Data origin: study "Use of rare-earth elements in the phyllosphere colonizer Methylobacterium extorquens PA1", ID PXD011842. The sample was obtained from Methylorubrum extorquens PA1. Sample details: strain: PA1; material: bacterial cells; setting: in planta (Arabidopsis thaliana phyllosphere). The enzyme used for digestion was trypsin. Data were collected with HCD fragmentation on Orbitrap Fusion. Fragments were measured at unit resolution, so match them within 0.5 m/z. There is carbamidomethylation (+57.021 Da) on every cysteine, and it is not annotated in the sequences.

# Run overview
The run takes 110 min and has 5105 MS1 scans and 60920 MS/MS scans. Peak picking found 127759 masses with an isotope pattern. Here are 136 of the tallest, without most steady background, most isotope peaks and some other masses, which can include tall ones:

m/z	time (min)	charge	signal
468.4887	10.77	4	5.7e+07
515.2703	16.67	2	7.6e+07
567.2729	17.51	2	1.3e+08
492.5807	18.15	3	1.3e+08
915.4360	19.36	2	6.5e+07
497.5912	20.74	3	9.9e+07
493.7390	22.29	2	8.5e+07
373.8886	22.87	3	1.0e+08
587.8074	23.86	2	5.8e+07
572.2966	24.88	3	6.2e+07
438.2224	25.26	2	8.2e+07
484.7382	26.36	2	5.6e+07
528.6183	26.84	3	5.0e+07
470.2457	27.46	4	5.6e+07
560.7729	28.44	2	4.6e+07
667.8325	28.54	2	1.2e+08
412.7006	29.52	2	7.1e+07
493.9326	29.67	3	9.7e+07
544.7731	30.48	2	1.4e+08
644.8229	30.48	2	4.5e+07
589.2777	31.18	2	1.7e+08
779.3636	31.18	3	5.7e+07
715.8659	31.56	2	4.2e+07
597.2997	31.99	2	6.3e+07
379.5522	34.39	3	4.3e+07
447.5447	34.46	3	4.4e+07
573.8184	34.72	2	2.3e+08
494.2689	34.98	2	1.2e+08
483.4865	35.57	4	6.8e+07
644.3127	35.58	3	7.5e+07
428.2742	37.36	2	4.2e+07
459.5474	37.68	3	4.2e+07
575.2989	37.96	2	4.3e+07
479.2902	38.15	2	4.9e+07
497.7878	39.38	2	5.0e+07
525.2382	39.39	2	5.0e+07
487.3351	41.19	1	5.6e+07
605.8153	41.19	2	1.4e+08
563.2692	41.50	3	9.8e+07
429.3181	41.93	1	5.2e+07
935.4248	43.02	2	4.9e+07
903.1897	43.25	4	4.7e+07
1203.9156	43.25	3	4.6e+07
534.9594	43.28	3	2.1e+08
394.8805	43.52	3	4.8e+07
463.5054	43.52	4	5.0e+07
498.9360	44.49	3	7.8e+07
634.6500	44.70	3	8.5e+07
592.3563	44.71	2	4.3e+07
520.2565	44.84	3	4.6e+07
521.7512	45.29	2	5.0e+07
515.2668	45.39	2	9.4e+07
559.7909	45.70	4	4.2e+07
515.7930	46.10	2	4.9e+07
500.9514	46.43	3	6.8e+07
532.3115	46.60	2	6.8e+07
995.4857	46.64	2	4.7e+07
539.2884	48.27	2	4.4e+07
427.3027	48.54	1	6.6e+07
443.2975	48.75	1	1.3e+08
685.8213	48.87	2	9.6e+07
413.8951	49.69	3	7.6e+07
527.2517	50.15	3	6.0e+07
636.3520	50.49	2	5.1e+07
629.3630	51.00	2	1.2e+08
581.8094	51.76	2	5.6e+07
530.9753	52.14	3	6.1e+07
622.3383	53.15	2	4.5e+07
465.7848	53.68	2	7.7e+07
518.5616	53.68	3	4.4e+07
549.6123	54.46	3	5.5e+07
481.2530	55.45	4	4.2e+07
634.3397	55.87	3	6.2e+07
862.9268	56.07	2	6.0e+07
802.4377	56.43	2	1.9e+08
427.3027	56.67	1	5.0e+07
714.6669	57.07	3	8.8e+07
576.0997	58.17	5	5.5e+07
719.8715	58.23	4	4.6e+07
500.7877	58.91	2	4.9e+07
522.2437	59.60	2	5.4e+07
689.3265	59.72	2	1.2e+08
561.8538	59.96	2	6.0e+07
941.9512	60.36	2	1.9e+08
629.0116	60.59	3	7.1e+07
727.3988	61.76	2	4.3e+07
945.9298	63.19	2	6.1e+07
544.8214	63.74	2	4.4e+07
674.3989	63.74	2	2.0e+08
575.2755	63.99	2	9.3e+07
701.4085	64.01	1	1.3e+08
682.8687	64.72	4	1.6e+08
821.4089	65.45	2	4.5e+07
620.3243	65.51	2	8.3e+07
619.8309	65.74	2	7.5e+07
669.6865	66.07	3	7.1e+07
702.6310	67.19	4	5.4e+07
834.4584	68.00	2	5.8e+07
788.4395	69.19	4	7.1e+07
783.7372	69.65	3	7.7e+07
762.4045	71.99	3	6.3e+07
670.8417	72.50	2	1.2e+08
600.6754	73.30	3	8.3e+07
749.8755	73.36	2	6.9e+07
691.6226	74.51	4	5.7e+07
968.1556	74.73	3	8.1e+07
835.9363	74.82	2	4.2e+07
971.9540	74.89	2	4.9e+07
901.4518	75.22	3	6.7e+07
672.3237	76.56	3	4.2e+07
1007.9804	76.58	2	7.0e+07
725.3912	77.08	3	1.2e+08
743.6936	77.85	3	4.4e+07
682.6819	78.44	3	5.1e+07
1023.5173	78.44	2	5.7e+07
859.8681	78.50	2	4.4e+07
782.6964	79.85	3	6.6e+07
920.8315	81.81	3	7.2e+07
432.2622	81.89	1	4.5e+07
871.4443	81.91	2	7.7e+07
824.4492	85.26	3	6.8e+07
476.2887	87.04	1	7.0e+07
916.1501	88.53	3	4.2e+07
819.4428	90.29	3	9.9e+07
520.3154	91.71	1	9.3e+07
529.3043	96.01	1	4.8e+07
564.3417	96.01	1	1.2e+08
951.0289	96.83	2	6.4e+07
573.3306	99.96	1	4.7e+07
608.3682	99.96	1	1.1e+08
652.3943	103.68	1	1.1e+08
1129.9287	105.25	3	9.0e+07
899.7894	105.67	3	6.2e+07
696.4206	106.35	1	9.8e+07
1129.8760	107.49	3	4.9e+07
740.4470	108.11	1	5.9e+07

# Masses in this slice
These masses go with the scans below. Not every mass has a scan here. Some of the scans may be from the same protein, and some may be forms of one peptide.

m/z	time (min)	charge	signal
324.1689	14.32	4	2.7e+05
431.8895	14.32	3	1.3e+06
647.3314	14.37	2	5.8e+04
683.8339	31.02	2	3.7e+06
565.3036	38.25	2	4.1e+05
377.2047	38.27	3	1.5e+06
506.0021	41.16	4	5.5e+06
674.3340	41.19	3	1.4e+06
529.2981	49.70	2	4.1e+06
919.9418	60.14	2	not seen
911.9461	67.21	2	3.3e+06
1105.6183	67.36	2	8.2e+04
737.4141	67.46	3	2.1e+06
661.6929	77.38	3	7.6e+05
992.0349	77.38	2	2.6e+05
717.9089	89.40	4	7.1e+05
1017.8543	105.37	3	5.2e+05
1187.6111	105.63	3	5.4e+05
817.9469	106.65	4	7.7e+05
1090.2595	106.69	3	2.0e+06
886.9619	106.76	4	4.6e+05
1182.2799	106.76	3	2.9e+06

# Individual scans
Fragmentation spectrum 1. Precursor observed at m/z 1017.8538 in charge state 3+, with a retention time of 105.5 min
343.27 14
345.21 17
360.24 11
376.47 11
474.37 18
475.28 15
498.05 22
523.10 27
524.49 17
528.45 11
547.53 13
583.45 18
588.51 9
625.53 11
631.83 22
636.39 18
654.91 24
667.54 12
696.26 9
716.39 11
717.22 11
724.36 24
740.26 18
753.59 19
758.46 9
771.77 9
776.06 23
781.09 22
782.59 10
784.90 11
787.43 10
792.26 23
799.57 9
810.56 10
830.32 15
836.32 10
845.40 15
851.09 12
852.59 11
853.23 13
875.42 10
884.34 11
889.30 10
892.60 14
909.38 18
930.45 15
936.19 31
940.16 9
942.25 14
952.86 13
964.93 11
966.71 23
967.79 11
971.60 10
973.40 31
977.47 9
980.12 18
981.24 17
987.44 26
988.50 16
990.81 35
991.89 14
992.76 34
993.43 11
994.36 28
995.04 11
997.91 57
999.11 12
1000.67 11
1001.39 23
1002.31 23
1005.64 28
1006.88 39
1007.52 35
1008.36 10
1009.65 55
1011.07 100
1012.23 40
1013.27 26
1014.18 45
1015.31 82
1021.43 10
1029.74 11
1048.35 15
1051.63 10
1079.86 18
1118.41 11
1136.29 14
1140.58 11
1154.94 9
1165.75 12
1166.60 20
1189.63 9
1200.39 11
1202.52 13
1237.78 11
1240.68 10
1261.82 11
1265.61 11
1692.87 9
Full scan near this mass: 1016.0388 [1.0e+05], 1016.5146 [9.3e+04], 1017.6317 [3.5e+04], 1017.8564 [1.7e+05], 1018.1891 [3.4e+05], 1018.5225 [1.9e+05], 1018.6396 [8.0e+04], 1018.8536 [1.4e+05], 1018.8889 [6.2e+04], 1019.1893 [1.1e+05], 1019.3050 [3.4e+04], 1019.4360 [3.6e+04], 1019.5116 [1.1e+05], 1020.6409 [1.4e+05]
Plausible peptides:
  AIAAGASVAM[+15.9949]LGSLLAGTDEAPGEVFLYQGR, 0.60
  none of these, 0.40
Protein: Inosine-5'-monophosphate dehydrogenase (guaB, A0A1S1P243, Methylorubrum extorquens), if the peptide is right
Labelled peaks:
360.24 y(3)
523.10 y(4)
583.45 y(10)²⁺
636.39 y(5)
992.76 b(22)²⁺
1029.74 b(12)
1165.75 y(10)

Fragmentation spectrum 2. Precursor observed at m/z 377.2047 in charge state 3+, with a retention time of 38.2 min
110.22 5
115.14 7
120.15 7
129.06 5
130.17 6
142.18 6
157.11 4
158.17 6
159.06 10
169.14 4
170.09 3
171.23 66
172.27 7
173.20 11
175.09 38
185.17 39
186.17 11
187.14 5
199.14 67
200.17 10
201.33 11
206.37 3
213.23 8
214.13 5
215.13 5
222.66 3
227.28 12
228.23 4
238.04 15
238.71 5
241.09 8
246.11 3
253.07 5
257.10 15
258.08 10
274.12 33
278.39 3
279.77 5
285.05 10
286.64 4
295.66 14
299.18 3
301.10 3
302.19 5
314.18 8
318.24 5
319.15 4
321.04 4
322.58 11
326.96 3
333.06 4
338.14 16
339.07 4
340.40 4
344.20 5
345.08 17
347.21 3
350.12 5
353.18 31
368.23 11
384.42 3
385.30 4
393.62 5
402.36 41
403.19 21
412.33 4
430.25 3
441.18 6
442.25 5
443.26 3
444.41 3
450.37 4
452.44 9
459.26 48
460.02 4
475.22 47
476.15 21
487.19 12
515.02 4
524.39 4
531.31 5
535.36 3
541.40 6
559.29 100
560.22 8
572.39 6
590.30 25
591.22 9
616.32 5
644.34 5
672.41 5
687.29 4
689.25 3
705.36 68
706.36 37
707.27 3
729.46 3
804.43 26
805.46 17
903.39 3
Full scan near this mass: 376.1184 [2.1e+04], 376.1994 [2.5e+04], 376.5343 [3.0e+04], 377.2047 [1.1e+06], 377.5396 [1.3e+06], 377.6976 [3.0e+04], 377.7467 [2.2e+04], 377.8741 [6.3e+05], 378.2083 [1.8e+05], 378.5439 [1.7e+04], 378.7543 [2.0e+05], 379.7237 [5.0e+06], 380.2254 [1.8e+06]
Plausible peptides:
  LLVVDDHYR, 0.99
Protein: Inosine-5'-monophosphate dehydrogenase (guaB, A0A1S1P243, Methylorubrum extorquens)
Labelled peaks:
157.11 y(1)-H2O
175.09 y(1)
199.14 a(2)
213.23 b(4)²⁺
227.28 b(2)
295.66 y(4)²⁺
338.14 y(2)
353.18 y(5)²⁺
452.44 y(7)²⁺
475.22 y(3)
590.30 y(4)
591.22 y(4)+i
705.36 y(5)
706.36 y(5)+i
804.43 y(6)
805.46 y(6)+i
903.39 y(7)

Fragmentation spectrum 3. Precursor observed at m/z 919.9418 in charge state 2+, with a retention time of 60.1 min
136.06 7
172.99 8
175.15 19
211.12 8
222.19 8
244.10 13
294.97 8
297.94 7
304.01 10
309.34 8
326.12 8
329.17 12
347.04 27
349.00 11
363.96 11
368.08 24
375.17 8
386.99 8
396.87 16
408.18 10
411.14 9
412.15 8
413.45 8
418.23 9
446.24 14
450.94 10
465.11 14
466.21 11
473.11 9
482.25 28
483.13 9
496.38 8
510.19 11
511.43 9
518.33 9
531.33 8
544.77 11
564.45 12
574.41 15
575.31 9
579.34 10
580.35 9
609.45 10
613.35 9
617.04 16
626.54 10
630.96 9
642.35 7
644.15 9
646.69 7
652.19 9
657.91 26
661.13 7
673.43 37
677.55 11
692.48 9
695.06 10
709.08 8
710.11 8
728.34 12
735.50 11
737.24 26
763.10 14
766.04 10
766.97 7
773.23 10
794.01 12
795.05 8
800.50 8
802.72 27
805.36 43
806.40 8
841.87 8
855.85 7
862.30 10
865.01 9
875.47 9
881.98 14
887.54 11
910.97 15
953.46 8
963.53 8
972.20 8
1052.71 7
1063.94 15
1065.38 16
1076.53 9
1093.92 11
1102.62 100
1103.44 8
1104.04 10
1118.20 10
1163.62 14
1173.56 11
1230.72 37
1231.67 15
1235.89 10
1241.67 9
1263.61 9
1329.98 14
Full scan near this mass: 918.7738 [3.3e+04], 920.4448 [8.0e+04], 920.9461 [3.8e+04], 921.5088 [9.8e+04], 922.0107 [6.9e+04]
Plausible peptides:
  AAM[+15.9949]GYVGAPTVPEFQER, 0.99
Protein: Inosine-5'-monophosphate dehydrogenase (guaB, A0A1S1P243, Methylorubrum extorquens)
Labelled peaks:
136.06 imm(Y)
175.15 y(1)
304.01 y(2)
329.17 b(4)-H2O
347.04 b(4)
482.25 a(5)
510.19 b(5)
579.34 y(4)
609.45 b(6)
737.24 b(8)
805.36 y(6)
910.97 precursor-H2O²⁺
1102.62 y(9)
1103.44 y(9)+i
1173.56 y(10)
1230.72 y(11)
1231.67 y(11)+i

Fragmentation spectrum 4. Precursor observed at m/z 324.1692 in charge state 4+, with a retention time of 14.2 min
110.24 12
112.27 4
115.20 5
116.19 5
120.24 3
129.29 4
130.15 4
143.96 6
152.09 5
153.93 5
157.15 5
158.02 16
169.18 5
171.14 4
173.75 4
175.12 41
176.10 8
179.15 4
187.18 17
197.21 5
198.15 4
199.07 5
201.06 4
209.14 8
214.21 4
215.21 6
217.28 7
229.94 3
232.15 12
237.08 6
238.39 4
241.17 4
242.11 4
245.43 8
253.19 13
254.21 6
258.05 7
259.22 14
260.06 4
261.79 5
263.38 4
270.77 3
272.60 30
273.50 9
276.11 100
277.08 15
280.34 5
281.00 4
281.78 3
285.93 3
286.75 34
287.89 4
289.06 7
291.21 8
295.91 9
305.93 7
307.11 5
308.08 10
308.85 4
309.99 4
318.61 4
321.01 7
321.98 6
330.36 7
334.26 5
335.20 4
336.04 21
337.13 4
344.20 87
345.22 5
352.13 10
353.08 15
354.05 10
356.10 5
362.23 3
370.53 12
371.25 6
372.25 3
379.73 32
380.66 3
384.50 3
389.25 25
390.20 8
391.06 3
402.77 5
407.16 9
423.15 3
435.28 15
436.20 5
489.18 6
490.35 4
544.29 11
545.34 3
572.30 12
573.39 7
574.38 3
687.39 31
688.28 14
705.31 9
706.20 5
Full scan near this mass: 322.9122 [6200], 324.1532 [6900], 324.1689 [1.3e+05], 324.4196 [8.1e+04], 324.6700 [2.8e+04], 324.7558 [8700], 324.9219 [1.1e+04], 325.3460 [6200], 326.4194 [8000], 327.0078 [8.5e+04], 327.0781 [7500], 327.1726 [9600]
Plausible peptides:
  ESHVHDVTITR, 0.99
Protein: Inosine-5'-monophosphate dehydrogenase (guaB, A0A1S1P243, Methylorubrum extorquens)
Labelled peaks:
110.24 imm(H)
158.02 y(1)-NH3
175.12 y(1)
276.11 y(2)
295.91 b(5)²⁺
336.04 b(3)-H2O
353.08 b(6)²⁺ or y(6)²⁺
389.25 y(3)
390.20 y(3)+i
572.30 b(5)-H2O or y(5)-NH3
705.31 b(6)
706.20 b(6)+i

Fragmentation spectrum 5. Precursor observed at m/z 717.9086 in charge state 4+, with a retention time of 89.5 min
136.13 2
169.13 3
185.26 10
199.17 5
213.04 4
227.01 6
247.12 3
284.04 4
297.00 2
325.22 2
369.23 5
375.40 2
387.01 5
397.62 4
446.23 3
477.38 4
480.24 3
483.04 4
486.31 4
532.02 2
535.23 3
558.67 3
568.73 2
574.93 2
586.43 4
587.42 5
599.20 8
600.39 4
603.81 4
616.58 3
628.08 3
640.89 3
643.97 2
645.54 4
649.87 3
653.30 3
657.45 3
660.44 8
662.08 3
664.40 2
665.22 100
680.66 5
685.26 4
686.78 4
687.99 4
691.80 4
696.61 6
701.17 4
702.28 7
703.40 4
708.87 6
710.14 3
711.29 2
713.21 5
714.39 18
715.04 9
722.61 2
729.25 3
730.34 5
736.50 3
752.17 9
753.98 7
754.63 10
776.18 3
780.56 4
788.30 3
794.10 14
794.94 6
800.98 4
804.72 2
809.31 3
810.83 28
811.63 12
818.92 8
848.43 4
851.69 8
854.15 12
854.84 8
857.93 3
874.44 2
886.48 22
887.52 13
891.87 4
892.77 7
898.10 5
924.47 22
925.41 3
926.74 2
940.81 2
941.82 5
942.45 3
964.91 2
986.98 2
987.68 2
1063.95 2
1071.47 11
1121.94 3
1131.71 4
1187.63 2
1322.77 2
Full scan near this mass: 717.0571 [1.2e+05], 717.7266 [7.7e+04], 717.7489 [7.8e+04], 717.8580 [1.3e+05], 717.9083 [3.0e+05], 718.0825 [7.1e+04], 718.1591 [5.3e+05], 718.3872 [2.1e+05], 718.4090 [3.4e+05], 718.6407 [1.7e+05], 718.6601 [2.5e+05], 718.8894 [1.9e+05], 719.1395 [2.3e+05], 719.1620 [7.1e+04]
Plausible peptides:
  LVPEGIEGQVPYKGPVAAVLHQLAGGLR, 0.99
Protein: Inosine-5'-monophosphate dehydrogenase (guaB, A0A1S1P243, Methylorubrum extorquens)
Labelled peaks:
136.13 imm(Y)
185.26 a(2)
213.04 b(2)
586.43 y(6)
714.39 y(7)
794.10 y(16)²⁺
810.83 y(24)³⁺
854.15 y(25)³⁺
886.48 y(26)³⁺
924.47 y(18)²⁺

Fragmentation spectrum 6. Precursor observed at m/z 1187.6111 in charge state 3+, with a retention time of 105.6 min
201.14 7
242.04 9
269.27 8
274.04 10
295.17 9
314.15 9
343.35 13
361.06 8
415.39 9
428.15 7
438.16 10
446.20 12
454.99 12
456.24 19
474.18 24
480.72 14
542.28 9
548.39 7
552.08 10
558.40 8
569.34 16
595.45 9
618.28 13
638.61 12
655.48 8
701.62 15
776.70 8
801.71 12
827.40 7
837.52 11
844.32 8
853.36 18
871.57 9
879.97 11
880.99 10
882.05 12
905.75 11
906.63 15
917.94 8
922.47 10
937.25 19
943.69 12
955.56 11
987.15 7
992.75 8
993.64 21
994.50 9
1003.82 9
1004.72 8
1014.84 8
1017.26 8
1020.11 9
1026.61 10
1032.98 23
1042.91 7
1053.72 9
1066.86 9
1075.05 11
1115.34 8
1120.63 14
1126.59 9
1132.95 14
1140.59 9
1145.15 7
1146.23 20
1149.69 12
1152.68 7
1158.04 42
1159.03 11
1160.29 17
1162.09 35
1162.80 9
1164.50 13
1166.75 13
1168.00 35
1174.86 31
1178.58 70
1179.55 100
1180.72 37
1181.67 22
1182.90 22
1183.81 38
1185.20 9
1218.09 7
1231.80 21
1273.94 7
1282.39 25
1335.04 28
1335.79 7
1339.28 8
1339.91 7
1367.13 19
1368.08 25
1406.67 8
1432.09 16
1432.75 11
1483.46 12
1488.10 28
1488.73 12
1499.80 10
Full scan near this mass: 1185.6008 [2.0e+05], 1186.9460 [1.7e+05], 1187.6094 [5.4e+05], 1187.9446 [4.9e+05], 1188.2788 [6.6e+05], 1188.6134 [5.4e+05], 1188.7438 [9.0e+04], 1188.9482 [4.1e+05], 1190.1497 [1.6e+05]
Plausible peptides:
  ISADSIIEGLTFDDVLLRPAASSVM[+15.9949]PGEVDIASR, 0.90
Protein: Inosine-5'-monophosphate dehydrogenase (guaB, A0A1S1P243, Methylorubrum extorquens)
Labelled peaks:
201.14 b(2)
428.15 y(4)-H2O
446.20 y(4)
456.24 b(5)-H2O
474.18 b(5)
569.34 b(6)-H2O
595.45 y(11)²⁺
879.97 y(17)²⁺
1042.91 y(20)²⁺
1158.04 y(22)²⁺
1367.13 y(26)²⁺
1488.10 y(28)²⁺
1488.73 y(15)-NH3

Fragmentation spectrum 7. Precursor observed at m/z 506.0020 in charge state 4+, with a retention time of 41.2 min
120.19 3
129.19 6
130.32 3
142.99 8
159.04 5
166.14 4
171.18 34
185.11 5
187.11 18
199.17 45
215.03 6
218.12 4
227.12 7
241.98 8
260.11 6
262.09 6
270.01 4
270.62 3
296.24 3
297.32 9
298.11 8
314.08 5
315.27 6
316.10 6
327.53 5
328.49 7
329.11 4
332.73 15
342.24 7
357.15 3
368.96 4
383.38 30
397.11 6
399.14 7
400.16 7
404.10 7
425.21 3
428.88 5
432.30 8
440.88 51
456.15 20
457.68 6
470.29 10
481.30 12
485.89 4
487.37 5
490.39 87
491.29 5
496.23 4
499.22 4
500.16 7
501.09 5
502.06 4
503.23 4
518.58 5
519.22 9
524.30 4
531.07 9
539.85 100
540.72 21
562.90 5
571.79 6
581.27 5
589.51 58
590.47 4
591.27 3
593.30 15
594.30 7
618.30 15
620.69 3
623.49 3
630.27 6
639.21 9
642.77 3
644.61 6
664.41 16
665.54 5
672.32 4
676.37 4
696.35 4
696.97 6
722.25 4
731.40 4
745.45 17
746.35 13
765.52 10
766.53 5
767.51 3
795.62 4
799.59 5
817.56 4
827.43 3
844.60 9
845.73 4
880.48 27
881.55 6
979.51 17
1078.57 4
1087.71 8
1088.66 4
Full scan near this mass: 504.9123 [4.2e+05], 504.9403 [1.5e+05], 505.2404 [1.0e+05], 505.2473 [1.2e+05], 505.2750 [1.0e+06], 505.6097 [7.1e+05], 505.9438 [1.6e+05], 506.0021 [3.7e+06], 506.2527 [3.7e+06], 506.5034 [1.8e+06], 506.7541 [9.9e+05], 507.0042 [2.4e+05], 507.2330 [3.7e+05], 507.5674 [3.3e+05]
Plausible peptides:
  LIDAGCDVVVVDTAHGHSR, 0.99
Protein: Inosine-5'-monophosphate dehydrogenase (guaB, A0A1S1P243, Methylorubrum extorquens)
Labelled peaks:
199.17 a(2)
297.32 y(5)²⁺
332.73 y(6)²⁺
342.24 b(3)
383.38 y(7)²⁺
440.88 y(8)²⁺
456.15 y(4)
470.29 b(5)
481.30 y(9)-H2O²⁺
490.39 y(9)²⁺
531.07 y(10)-H2O²⁺ or y(15)-H2O³⁺
539.85 y(10)²⁺
589.51 y(11)²⁺
593.30 y(5)
594.30 y(5)+i
639.21 y(12)²⁺
664.41 y(6)
665.54 y(6)+i
745.45 b(7)
765.52 y(7)
766.53 y(7)+i
880.48 y(8)
881.55 y(8)+i
979.51 y(9)
1078.57 y(10)

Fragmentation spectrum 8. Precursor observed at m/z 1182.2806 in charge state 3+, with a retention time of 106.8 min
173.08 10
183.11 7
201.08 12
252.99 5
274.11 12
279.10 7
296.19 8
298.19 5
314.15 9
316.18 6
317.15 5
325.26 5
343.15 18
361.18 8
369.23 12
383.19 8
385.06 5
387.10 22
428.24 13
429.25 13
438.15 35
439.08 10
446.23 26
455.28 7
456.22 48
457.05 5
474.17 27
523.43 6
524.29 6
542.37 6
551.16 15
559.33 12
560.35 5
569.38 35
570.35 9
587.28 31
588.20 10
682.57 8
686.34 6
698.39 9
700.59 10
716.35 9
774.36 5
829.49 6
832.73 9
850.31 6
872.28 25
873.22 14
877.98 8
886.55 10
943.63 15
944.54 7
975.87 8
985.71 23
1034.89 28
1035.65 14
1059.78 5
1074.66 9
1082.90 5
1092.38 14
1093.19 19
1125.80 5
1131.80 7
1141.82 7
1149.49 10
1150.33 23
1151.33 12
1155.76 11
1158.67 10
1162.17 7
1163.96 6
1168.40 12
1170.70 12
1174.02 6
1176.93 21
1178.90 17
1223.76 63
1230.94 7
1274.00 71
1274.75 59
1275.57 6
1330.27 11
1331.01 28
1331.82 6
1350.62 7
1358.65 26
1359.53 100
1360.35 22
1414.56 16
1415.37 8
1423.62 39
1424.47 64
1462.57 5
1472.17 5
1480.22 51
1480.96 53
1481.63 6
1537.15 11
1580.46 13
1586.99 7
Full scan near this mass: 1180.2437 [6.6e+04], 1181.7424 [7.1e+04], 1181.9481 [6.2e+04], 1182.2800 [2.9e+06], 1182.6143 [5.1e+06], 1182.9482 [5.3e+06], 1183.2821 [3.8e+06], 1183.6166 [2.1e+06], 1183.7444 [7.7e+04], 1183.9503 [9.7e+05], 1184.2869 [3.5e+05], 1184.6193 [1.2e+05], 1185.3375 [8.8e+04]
Relative to scan 6, this peptide measures about 15.99 Da lighter. The peaks in common include scan 6's b(2), b(5) and y(4). Shifted by that mass, divided by the ion's charge: scan 6's y(17)²⁺ to 872.28, y(20)²⁺ to 1034.89, y(26)²⁺ to 1358.65, y(28)²⁺ to 1480.22.
Plausible peptides:
  ISADSIIEGLTFDDVLLRPAASSVMPGEVDIASR, 0.98
Protein: Inosine-5'-monophosphate dehydrogenase (guaB, A0A1S1P243, Methylorubrum extorquens)
Labelled peaks:
173.08 a(2)
183.11 b(2)-H2O
201.08 b(2)
316.18 y(3)-NH3
369.23 b(4)-H2O
387.10 b(4)
428.24 y(4)-H2O
429.25 y(4)-NH3
446.23 y(4)
456.22 b(5)-H2O
457.05 b(5)-H2O+i
474.17 b(5)
559.33 a(6)
569.38 b(6)-H2O
570.35 b(6)-H2O+i
587.28 b(6)
588.20 b(6)+i
829.49 b(8)
872.28 y(17)²⁺
886.55 b(9)
943.63 y(9)
944.54 y(9)+i
1034.89 y(20)²⁺
1074.66 y(10)
1092.38 y(21)²⁺
1149.49 y(22)²⁺
1274.00 y(24)²⁺
1330.27 y(25)²⁺
1358.65 y(26)²⁺
1423.62 y(27)²⁺
1480.22 y(28)²⁺

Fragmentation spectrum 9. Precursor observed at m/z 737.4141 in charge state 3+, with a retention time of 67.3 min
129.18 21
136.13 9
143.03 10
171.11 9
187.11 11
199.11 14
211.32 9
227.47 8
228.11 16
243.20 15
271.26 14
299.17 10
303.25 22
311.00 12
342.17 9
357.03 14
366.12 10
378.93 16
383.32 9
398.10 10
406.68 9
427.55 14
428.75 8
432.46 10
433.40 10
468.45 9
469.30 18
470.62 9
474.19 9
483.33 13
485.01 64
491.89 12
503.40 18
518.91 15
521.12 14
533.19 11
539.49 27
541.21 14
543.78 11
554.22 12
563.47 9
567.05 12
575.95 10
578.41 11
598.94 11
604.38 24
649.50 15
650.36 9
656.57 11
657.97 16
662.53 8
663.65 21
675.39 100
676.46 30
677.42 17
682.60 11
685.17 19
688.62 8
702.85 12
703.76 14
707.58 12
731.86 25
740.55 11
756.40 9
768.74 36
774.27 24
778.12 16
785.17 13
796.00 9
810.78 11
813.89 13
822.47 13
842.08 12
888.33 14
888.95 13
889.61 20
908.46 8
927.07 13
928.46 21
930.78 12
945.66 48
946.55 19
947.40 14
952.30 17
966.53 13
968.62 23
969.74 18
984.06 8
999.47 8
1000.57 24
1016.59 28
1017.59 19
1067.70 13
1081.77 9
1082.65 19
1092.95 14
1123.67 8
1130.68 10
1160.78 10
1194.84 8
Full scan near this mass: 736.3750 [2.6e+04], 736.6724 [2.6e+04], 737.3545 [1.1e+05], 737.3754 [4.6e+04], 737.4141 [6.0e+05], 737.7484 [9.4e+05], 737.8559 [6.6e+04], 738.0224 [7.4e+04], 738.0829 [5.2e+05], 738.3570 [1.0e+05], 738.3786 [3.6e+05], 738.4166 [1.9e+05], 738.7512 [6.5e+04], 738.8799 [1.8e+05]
Plausible peptides:
  VKQLSNAVQIIAGNVATAEGAR, 0.99
Protein: Inosine-5'-monophosphate dehydrogenase (guaB, A0A1S1P243, Methylorubrum extorquens)
Labelled peaks:
303.25 y(3)
469.30 b(4)
485.01 b(9)²⁺
503.40 y(5)
604.38 y(6)
675.39 y(7)
676.46 y(7)+i
768.74 b(15)²⁺
945.66 y(10)
946.55 y(10)+i
968.62 b(9)
969.74 b(9)+i
1016.59 y(11)
1017.59 y(11)+i
1081.77 b(10)
1194.84 b(11)

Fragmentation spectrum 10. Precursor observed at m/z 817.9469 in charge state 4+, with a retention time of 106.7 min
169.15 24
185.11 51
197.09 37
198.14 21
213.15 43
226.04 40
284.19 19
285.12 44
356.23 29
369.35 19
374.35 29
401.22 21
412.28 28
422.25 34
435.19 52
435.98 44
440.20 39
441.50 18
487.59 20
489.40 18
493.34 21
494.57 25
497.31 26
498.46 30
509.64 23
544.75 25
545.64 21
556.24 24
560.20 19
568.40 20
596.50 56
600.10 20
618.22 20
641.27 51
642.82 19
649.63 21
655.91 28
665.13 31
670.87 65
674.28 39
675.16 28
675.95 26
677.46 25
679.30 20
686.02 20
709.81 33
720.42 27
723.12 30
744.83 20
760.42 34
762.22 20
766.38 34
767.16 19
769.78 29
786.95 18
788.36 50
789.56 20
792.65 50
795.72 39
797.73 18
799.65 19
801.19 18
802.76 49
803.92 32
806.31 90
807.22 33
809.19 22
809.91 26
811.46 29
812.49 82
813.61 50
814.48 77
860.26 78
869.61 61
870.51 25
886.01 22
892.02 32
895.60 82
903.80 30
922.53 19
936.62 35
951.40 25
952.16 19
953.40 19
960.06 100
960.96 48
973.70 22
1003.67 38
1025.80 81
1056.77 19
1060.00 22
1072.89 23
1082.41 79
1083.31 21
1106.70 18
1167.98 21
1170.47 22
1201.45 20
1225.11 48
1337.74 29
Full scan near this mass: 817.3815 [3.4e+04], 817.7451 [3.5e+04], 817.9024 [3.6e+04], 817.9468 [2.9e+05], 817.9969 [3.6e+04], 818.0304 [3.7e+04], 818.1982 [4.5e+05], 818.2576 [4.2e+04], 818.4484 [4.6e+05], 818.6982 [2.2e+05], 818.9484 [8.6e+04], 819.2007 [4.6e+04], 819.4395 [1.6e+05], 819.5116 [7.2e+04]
Plausible peptides:
  IVAGVGVPQLTALMEAVEAAHGADVPVIADGGIK, 0.99
Protein: Inosine-5'-monophosphate dehydrogenase (guaB, A0A1S1P243, Methylorubrum extorquens)
Labelled peaks:
185.11 a(2)
213.15 b(2)
284.19 b(3)
374.35 y(4)
440.20 b(5)
489.40 y(5)
497.31 b(6)
560.20 y(6)
596.50 b(7)
860.26 y(18)²⁺
869.61 y(9)
870.51 y(9)+i
892.02 y(27)³⁺
895.60 y(19)²⁺
960.06 y(20)²⁺
1025.80 y(21)²⁺
1082.41 y(22)²⁺
1106.70 b(12)
1225.11 y(25)²⁺

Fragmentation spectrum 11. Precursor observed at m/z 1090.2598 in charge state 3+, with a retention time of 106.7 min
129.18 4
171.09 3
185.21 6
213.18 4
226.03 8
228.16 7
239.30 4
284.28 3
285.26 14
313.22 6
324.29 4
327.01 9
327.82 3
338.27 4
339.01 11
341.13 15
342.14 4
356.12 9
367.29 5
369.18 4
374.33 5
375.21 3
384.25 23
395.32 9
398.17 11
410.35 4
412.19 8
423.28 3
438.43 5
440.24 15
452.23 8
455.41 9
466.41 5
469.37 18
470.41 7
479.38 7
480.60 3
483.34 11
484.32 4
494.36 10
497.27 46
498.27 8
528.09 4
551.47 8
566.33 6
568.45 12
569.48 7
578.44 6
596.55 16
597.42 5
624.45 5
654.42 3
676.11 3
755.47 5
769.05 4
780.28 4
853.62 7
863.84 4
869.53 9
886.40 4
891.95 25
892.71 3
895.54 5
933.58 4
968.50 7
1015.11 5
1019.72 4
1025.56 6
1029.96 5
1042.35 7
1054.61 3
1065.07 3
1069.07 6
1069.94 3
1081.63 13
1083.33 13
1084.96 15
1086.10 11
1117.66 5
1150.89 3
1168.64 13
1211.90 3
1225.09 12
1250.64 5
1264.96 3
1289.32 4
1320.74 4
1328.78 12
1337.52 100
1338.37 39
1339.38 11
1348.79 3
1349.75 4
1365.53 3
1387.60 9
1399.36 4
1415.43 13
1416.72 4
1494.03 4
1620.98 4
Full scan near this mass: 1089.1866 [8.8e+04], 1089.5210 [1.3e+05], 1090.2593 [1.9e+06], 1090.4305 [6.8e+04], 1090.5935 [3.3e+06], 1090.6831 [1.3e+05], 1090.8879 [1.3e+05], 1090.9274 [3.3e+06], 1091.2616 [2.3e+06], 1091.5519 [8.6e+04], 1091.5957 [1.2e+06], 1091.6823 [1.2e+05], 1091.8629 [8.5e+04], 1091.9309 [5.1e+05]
The same neutral mass as scan 10, in a different charge state and at about the same time. Shared peaks include that scan's b(6), b(7), y(4), y(9), y(19)²⁺, y(21)²⁺, y(25)²⁺ and y(27)³⁺.
Plausible peptides:
  IVAGVGVPQLTALMEAVEAAHGADVPVIADGGIK, 0.99
Protein: Inosine-5'-monophosphate dehydrogenase (guaB, A0A1S1P243, Methylorubrum extorquens)
Labelled peaks:
185.21 a(2)
213.18 b(2)
284.28 b(3)
341.13 b(4)
356.12 y(4)-H2O
374.33 y(4)
440.24 b(5)
469.37 a(6)
497.27 b(6)
498.27 b(6)+i
596.55 b(7)
597.42 b(7)+i
755.47 y(8)-NH3
869.53 y(9)
891.95 y(27)³⁺
895.54 y(19)²⁺
968.50 y(10)
1025.56 y(21)²⁺
1083.33 y(11)
1117.66 y(23)²⁺
1225.09 y(25)²⁺
1337.52 y(27)²⁺
1348.79 y(14)
1415.43 y(29)²⁺

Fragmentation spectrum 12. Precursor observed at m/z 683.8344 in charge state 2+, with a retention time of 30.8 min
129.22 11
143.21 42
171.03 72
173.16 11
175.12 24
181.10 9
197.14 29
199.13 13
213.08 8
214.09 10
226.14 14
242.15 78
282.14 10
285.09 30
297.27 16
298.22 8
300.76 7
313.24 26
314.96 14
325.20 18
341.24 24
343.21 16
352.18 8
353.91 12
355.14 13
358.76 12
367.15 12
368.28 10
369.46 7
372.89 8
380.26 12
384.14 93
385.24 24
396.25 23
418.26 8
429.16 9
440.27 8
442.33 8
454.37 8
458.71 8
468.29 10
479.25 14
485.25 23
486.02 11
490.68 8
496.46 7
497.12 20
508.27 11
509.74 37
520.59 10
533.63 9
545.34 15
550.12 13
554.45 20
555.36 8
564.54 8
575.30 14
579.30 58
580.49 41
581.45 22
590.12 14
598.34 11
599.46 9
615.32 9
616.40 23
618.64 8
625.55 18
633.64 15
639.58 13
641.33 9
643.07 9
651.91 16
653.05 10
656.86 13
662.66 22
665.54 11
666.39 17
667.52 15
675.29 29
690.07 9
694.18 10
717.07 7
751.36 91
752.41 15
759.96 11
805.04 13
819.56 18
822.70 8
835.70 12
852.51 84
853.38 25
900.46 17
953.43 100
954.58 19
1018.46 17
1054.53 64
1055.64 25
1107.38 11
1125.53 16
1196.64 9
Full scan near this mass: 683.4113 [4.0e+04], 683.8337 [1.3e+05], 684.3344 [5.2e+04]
Plausible peptides:
  VAAATTTGDAGFER, 0.99
Protein: Inosine-5'-monophosphate dehydrogenase (guaB, A0A1S1P243, Methylorubrum extorquens)
Labelled peaks:
143.21 a(2)
171.03 b(2)
175.12 y(1)
214.09 a(3)
242.15 b(3)
313.24 b(4)
396.25 b(5)-H2O
508.27 y(4)
579.30 y(5)
598.34 b(7)-H2O
616.40 b(7)
751.36 y(7)
752.41 y(7)+i
852.51 y(8)
853.38 y(8)+i
953.43 y(9)
954.58 y(9)+i
1054.53 y(10)
1055.64 y(10)+i
1125.53 y(11)
1196.64 y(12)

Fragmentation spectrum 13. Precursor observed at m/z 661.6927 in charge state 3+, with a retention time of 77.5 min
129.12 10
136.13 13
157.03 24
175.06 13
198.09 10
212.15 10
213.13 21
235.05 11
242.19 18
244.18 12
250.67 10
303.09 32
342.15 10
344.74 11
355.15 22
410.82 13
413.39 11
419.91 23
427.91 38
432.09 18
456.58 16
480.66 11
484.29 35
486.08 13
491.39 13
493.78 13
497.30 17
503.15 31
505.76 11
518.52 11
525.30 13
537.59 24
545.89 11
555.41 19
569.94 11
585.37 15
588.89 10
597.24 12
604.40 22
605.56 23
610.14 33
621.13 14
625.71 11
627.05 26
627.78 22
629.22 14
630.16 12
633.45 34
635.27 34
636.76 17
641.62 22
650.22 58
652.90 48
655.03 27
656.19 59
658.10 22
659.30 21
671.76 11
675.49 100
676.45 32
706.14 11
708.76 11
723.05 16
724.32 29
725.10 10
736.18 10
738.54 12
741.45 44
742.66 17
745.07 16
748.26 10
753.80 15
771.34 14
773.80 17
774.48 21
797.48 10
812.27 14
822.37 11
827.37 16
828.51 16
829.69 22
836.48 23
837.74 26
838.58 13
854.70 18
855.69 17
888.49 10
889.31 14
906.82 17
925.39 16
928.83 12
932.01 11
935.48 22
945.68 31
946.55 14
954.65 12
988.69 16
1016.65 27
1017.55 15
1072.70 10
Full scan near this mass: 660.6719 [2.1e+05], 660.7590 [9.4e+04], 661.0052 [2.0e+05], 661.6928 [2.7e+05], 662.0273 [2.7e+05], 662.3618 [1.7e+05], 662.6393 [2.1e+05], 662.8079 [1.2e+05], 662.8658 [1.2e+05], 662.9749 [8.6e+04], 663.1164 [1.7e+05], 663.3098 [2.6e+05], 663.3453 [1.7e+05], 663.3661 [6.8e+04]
Compared with scan 9, this peptide measures about 227.16 Da lighter. Recurring here: that scan's y(3), y(5), y(6), y(7), y(10) and y(11). Moved by the same mass, divided by the ion's charge: scan 9's b(4) to 242.19 (b(2) here), b(9) to 741.45 (b(7) here), b(10) to 854.70 (b(8) here), b(15)²⁺ to 655.03 (b(13)²⁺ here).
Plausible peptides:
  QLSNAVQIIAGNVATAEGAR, 0.99
Protein: Inosine-5'-monophosphate dehydrogenase (guaB, A0A1S1P243, Methylorubrum extorquens)
Labelled peaks:
175.06 y(1)
242.19 b(2)
303.09 y(3)
503.15 y(5)
604.40 y(6)
605.56 b(12)²⁺
655.03 b(13)²⁺
656.19 precursor-H2O³⁺
675.49 y(7)
676.45 y(7)+i
741.45 b(7)
771.34 y(16)²⁺
774.48 y(8)
854.70 b(8)
888.49 y(9)
945.68 y(10)
946.55 y(10)+i
1016.65 y(11)
1017.55 y(11)+i

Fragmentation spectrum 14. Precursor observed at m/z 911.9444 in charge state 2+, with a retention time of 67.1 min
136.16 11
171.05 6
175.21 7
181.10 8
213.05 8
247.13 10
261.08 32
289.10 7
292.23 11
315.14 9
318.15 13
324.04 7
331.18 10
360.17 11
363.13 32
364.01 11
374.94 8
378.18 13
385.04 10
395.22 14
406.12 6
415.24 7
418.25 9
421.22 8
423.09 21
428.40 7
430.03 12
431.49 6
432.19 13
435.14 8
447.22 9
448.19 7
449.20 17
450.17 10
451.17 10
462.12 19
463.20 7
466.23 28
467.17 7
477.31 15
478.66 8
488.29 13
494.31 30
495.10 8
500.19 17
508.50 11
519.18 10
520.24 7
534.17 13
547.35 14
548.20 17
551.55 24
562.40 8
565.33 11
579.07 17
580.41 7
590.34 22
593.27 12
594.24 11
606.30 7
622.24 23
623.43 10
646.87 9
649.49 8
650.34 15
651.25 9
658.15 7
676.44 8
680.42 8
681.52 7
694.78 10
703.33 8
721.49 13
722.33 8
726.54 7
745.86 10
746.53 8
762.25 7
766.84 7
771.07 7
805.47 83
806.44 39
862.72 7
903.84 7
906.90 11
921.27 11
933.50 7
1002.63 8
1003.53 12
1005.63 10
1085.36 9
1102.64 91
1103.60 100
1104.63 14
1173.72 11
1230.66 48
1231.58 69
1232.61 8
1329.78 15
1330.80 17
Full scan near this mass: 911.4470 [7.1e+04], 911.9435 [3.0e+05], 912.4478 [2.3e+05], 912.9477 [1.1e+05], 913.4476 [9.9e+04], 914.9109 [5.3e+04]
Relative to scan 3, the neutral mass is about 15.99 Da lighter. The peaks in common include that scan's y(1), y(6), y(9), y(10) and y(11). Moved by the same mass: that scan's b(4) to 331.18, b(5) to 494.31, b(6) to 593.27, b(8) to 721.49.
Plausible peptides:
  AAMGYVGAPTVPEFQER, 0.99
Protein: Inosine-5'-monophosphate dehydrogenase (guaB, A0A1S1P243, Methylorubrum extorquens)
Labelled peaks:
136.16 imm(Y)
175.21 y(1)
331.18 b(4)
415.24 y(3)-NH3
432.19 y(3)
466.23 a(5)
494.31 b(5)
562.40 y(4)-NH3
565.33 a(6)
593.27 b(6)
650.34 b(7)
703.33 b(8)-H2O
721.49 b(8)
805.47 y(6)
806.44 y(6)+i
1005.63 y(8)
1102.64 y(9)
1173.72 y(10)
1230.66 y(11)
1329.78 y(12)

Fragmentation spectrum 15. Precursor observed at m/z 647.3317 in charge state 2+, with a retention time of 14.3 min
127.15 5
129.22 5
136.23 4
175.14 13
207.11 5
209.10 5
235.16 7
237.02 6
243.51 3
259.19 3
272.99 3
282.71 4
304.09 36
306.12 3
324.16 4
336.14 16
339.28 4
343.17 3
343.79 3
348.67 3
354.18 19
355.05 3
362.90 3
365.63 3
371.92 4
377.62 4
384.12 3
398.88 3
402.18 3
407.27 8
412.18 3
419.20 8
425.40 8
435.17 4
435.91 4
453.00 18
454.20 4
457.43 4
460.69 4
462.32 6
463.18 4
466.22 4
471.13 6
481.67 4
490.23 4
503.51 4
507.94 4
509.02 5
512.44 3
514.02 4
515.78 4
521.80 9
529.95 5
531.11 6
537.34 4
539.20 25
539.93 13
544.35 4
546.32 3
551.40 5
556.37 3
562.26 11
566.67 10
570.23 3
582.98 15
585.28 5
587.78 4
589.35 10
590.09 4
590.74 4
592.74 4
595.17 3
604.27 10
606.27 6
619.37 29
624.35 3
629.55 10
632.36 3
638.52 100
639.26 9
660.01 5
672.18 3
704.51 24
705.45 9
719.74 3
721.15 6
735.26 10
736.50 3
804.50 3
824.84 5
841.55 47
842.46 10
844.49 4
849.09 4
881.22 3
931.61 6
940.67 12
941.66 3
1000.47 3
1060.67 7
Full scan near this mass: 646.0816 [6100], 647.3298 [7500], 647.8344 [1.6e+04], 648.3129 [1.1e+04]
Plausible peptides:
  ESHVHDVTITR, 0.99
Protein: Inosine-5'-monophosphate dehydrogenase (guaB, A0A1S1P243, Methylorubrum extorquens)
Labelled peaks:
175.14 y(1)
259.19 y(2)-NH3
336.14 b(3)-H2O
354.18 b(3)
355.05 b(3)+i
425.40 a(4)
435.17 b(4)-H2O
490.23 y(4)
562.26 a(5)
582.98 y(10)²⁺
589.35 y(5)
638.52 precursor-H2O²⁺
639.26 precursor-NH3²⁺
704.51 y(6)
804.50 b(7)
841.55 y(7)
842.46 y(7)+i
940.67 y(8)
941.66 y(8)+i
1000.47 b(9)-H2O

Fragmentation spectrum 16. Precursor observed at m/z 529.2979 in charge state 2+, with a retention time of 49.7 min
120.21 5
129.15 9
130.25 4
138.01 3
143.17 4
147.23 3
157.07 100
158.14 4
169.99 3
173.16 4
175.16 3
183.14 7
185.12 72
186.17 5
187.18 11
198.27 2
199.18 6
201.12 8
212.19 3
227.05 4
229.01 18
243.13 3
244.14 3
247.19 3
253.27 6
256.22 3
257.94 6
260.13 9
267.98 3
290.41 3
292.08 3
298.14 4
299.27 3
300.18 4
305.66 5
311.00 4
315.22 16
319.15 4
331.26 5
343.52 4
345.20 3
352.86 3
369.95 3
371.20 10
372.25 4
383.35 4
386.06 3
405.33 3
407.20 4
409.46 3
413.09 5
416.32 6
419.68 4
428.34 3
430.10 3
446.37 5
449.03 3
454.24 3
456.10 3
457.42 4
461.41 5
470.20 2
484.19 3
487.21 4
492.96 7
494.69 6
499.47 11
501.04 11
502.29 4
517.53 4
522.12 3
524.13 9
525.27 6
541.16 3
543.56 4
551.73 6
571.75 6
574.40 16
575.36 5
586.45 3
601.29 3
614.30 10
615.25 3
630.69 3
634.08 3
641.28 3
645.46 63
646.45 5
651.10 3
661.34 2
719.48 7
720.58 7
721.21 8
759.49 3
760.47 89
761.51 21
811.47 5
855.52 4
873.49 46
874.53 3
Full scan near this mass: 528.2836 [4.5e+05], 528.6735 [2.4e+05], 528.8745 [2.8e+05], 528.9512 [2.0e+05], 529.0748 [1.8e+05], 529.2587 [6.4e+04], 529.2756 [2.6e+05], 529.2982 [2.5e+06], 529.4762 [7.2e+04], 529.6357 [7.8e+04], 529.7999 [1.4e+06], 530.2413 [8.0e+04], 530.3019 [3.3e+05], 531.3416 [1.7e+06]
Plausible peptides:
  ALIDAGADAIK, 0.99
Protein: Inosine-5'-monophosphate dehydrogenase (guaB, A0A1S1P243, Methylorubrum extorquens)
Labelled peaks:
129.15 y(1)-H2O
147.23 y(1)
157.07 a(2)
185.12 b(2)
260.13 y(2)
331.26 y(3)
446.37 y(4)
574.40 y(6)
575.36 y(6)+i
645.46 y(7)
646.45 y(7)+i
760.47 y(8)
761.51 y(8)+i
855.52 y(9)-H2O
873.49 y(9)
874.53 y(9)+i

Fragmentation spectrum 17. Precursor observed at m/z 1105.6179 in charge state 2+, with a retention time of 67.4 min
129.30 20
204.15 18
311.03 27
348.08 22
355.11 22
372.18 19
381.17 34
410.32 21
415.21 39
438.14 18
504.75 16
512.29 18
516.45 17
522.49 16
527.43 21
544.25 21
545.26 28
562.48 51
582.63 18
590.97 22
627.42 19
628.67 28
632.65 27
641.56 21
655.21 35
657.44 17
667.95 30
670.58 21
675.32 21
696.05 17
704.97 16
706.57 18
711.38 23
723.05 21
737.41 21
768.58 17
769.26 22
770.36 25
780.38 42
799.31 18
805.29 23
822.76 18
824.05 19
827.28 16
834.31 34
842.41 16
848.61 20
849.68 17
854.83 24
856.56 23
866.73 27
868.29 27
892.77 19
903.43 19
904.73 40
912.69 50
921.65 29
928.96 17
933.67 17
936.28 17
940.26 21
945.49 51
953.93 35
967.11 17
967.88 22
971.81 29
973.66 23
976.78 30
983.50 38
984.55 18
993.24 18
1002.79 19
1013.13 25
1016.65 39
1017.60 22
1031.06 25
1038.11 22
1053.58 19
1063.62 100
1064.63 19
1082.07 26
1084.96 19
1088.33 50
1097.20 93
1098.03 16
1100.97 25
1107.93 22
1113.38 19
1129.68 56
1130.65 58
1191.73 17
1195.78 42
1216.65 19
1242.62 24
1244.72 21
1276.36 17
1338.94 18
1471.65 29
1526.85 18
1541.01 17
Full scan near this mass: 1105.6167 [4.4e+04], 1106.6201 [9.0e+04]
Same neutral mass as scan 9, at another charge and at about the same time. Recurring here: that scan's y(7), y(10) and y(11).
Plausible peptides:
  VKQLSNAVQIIAGNVATAEGAR, 0.90
Protein: Inosine-5'-monophosphate dehydrogenase (guaB, A0A1S1P243, Methylorubrum extorquens)
Labelled peaks:
415.21 y(4)-NH3
657.44 y(7)-H2O
670.58 b(6)
675.32 y(7)
945.49 y(10)
1016.65 y(11)
1017.60 y(11)+i
1063.62 b(10)-H2O
1129.68 y(12)
1242.62 y(13)
1541.01 y(16)

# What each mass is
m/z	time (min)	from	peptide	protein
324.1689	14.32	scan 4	ESHVHDVTITR	guaB
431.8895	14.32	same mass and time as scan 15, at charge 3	ESHVHDVTITR	guaB
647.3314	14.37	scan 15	ESHVHDVTITR	guaB
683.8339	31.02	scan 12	VAAATTTGDAGFER	guaB
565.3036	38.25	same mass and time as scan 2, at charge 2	LLVVDDHYR	guaB
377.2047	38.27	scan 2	LLVVDDHYR	guaB
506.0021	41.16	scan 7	LIDAGCDVVVVDTAHGHSR	guaB
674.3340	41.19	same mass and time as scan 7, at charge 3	LIDAGCDVVVVDTAHGHSR	guaB
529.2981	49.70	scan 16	ALIDAGADAIK	guaB
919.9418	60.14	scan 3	AAM[+15.9949]GYVGAPTVPEFQER	guaB
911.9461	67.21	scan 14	AAMGYVGAPTVPEFQER	guaB
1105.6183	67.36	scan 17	VKQLSNAVQIIAGNVATAEGAR	guaB
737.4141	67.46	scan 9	VKQLSNAVQIIAGNVATAEGAR	guaB
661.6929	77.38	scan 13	QLSNAVQIIAGNVATAEGAR	guaB
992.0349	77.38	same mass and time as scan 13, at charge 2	QLSNAVQIIAGNVATAEGAR	guaB
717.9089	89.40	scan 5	LVPEGIEGQVPYKGPVAAVLHQLAGGLR	guaB
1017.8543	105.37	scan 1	AIAAGASVAM[+15.9949]LGSLLAGTDEAPGEVFLYQGR (uncertain)	guaB, if the peptide is right
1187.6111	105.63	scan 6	ISADSIIEGLTFDDVLLRPAASSVM[+15.9949]PGEVDIASR	guaB
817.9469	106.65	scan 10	IVAGVGVPQLTALMEAVEAAHGADVPVIADGGIK	guaB
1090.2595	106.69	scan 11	IVAGVGVPQLTALMEAVEAAHGADVPVIADGGIK	guaB
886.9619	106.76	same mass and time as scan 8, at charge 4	ISADSIIEGLTFDDVLLRPAASSVMPGEVDIASR	guaB
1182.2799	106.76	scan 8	ISADSIIEGLTFDDVLLRPAASSVMPGEVDIASR	guaB

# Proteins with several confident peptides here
- Scans 2, 3, 4, 5, 6, 7, 8, 9, 10, 11, 12, 13, 14, 15, 16 and 17: 11 peptides of Inosine-5'-monophosphate dehydrogenase (guaB, A0A1S1P243, Methylorubrum extorquens). These scans cover residues 4-37, 191-199, 228-241, 245-263, 272-304, 317-350, 421-465 and 478-488 of its 496 residues. Scan 1 may belong here too.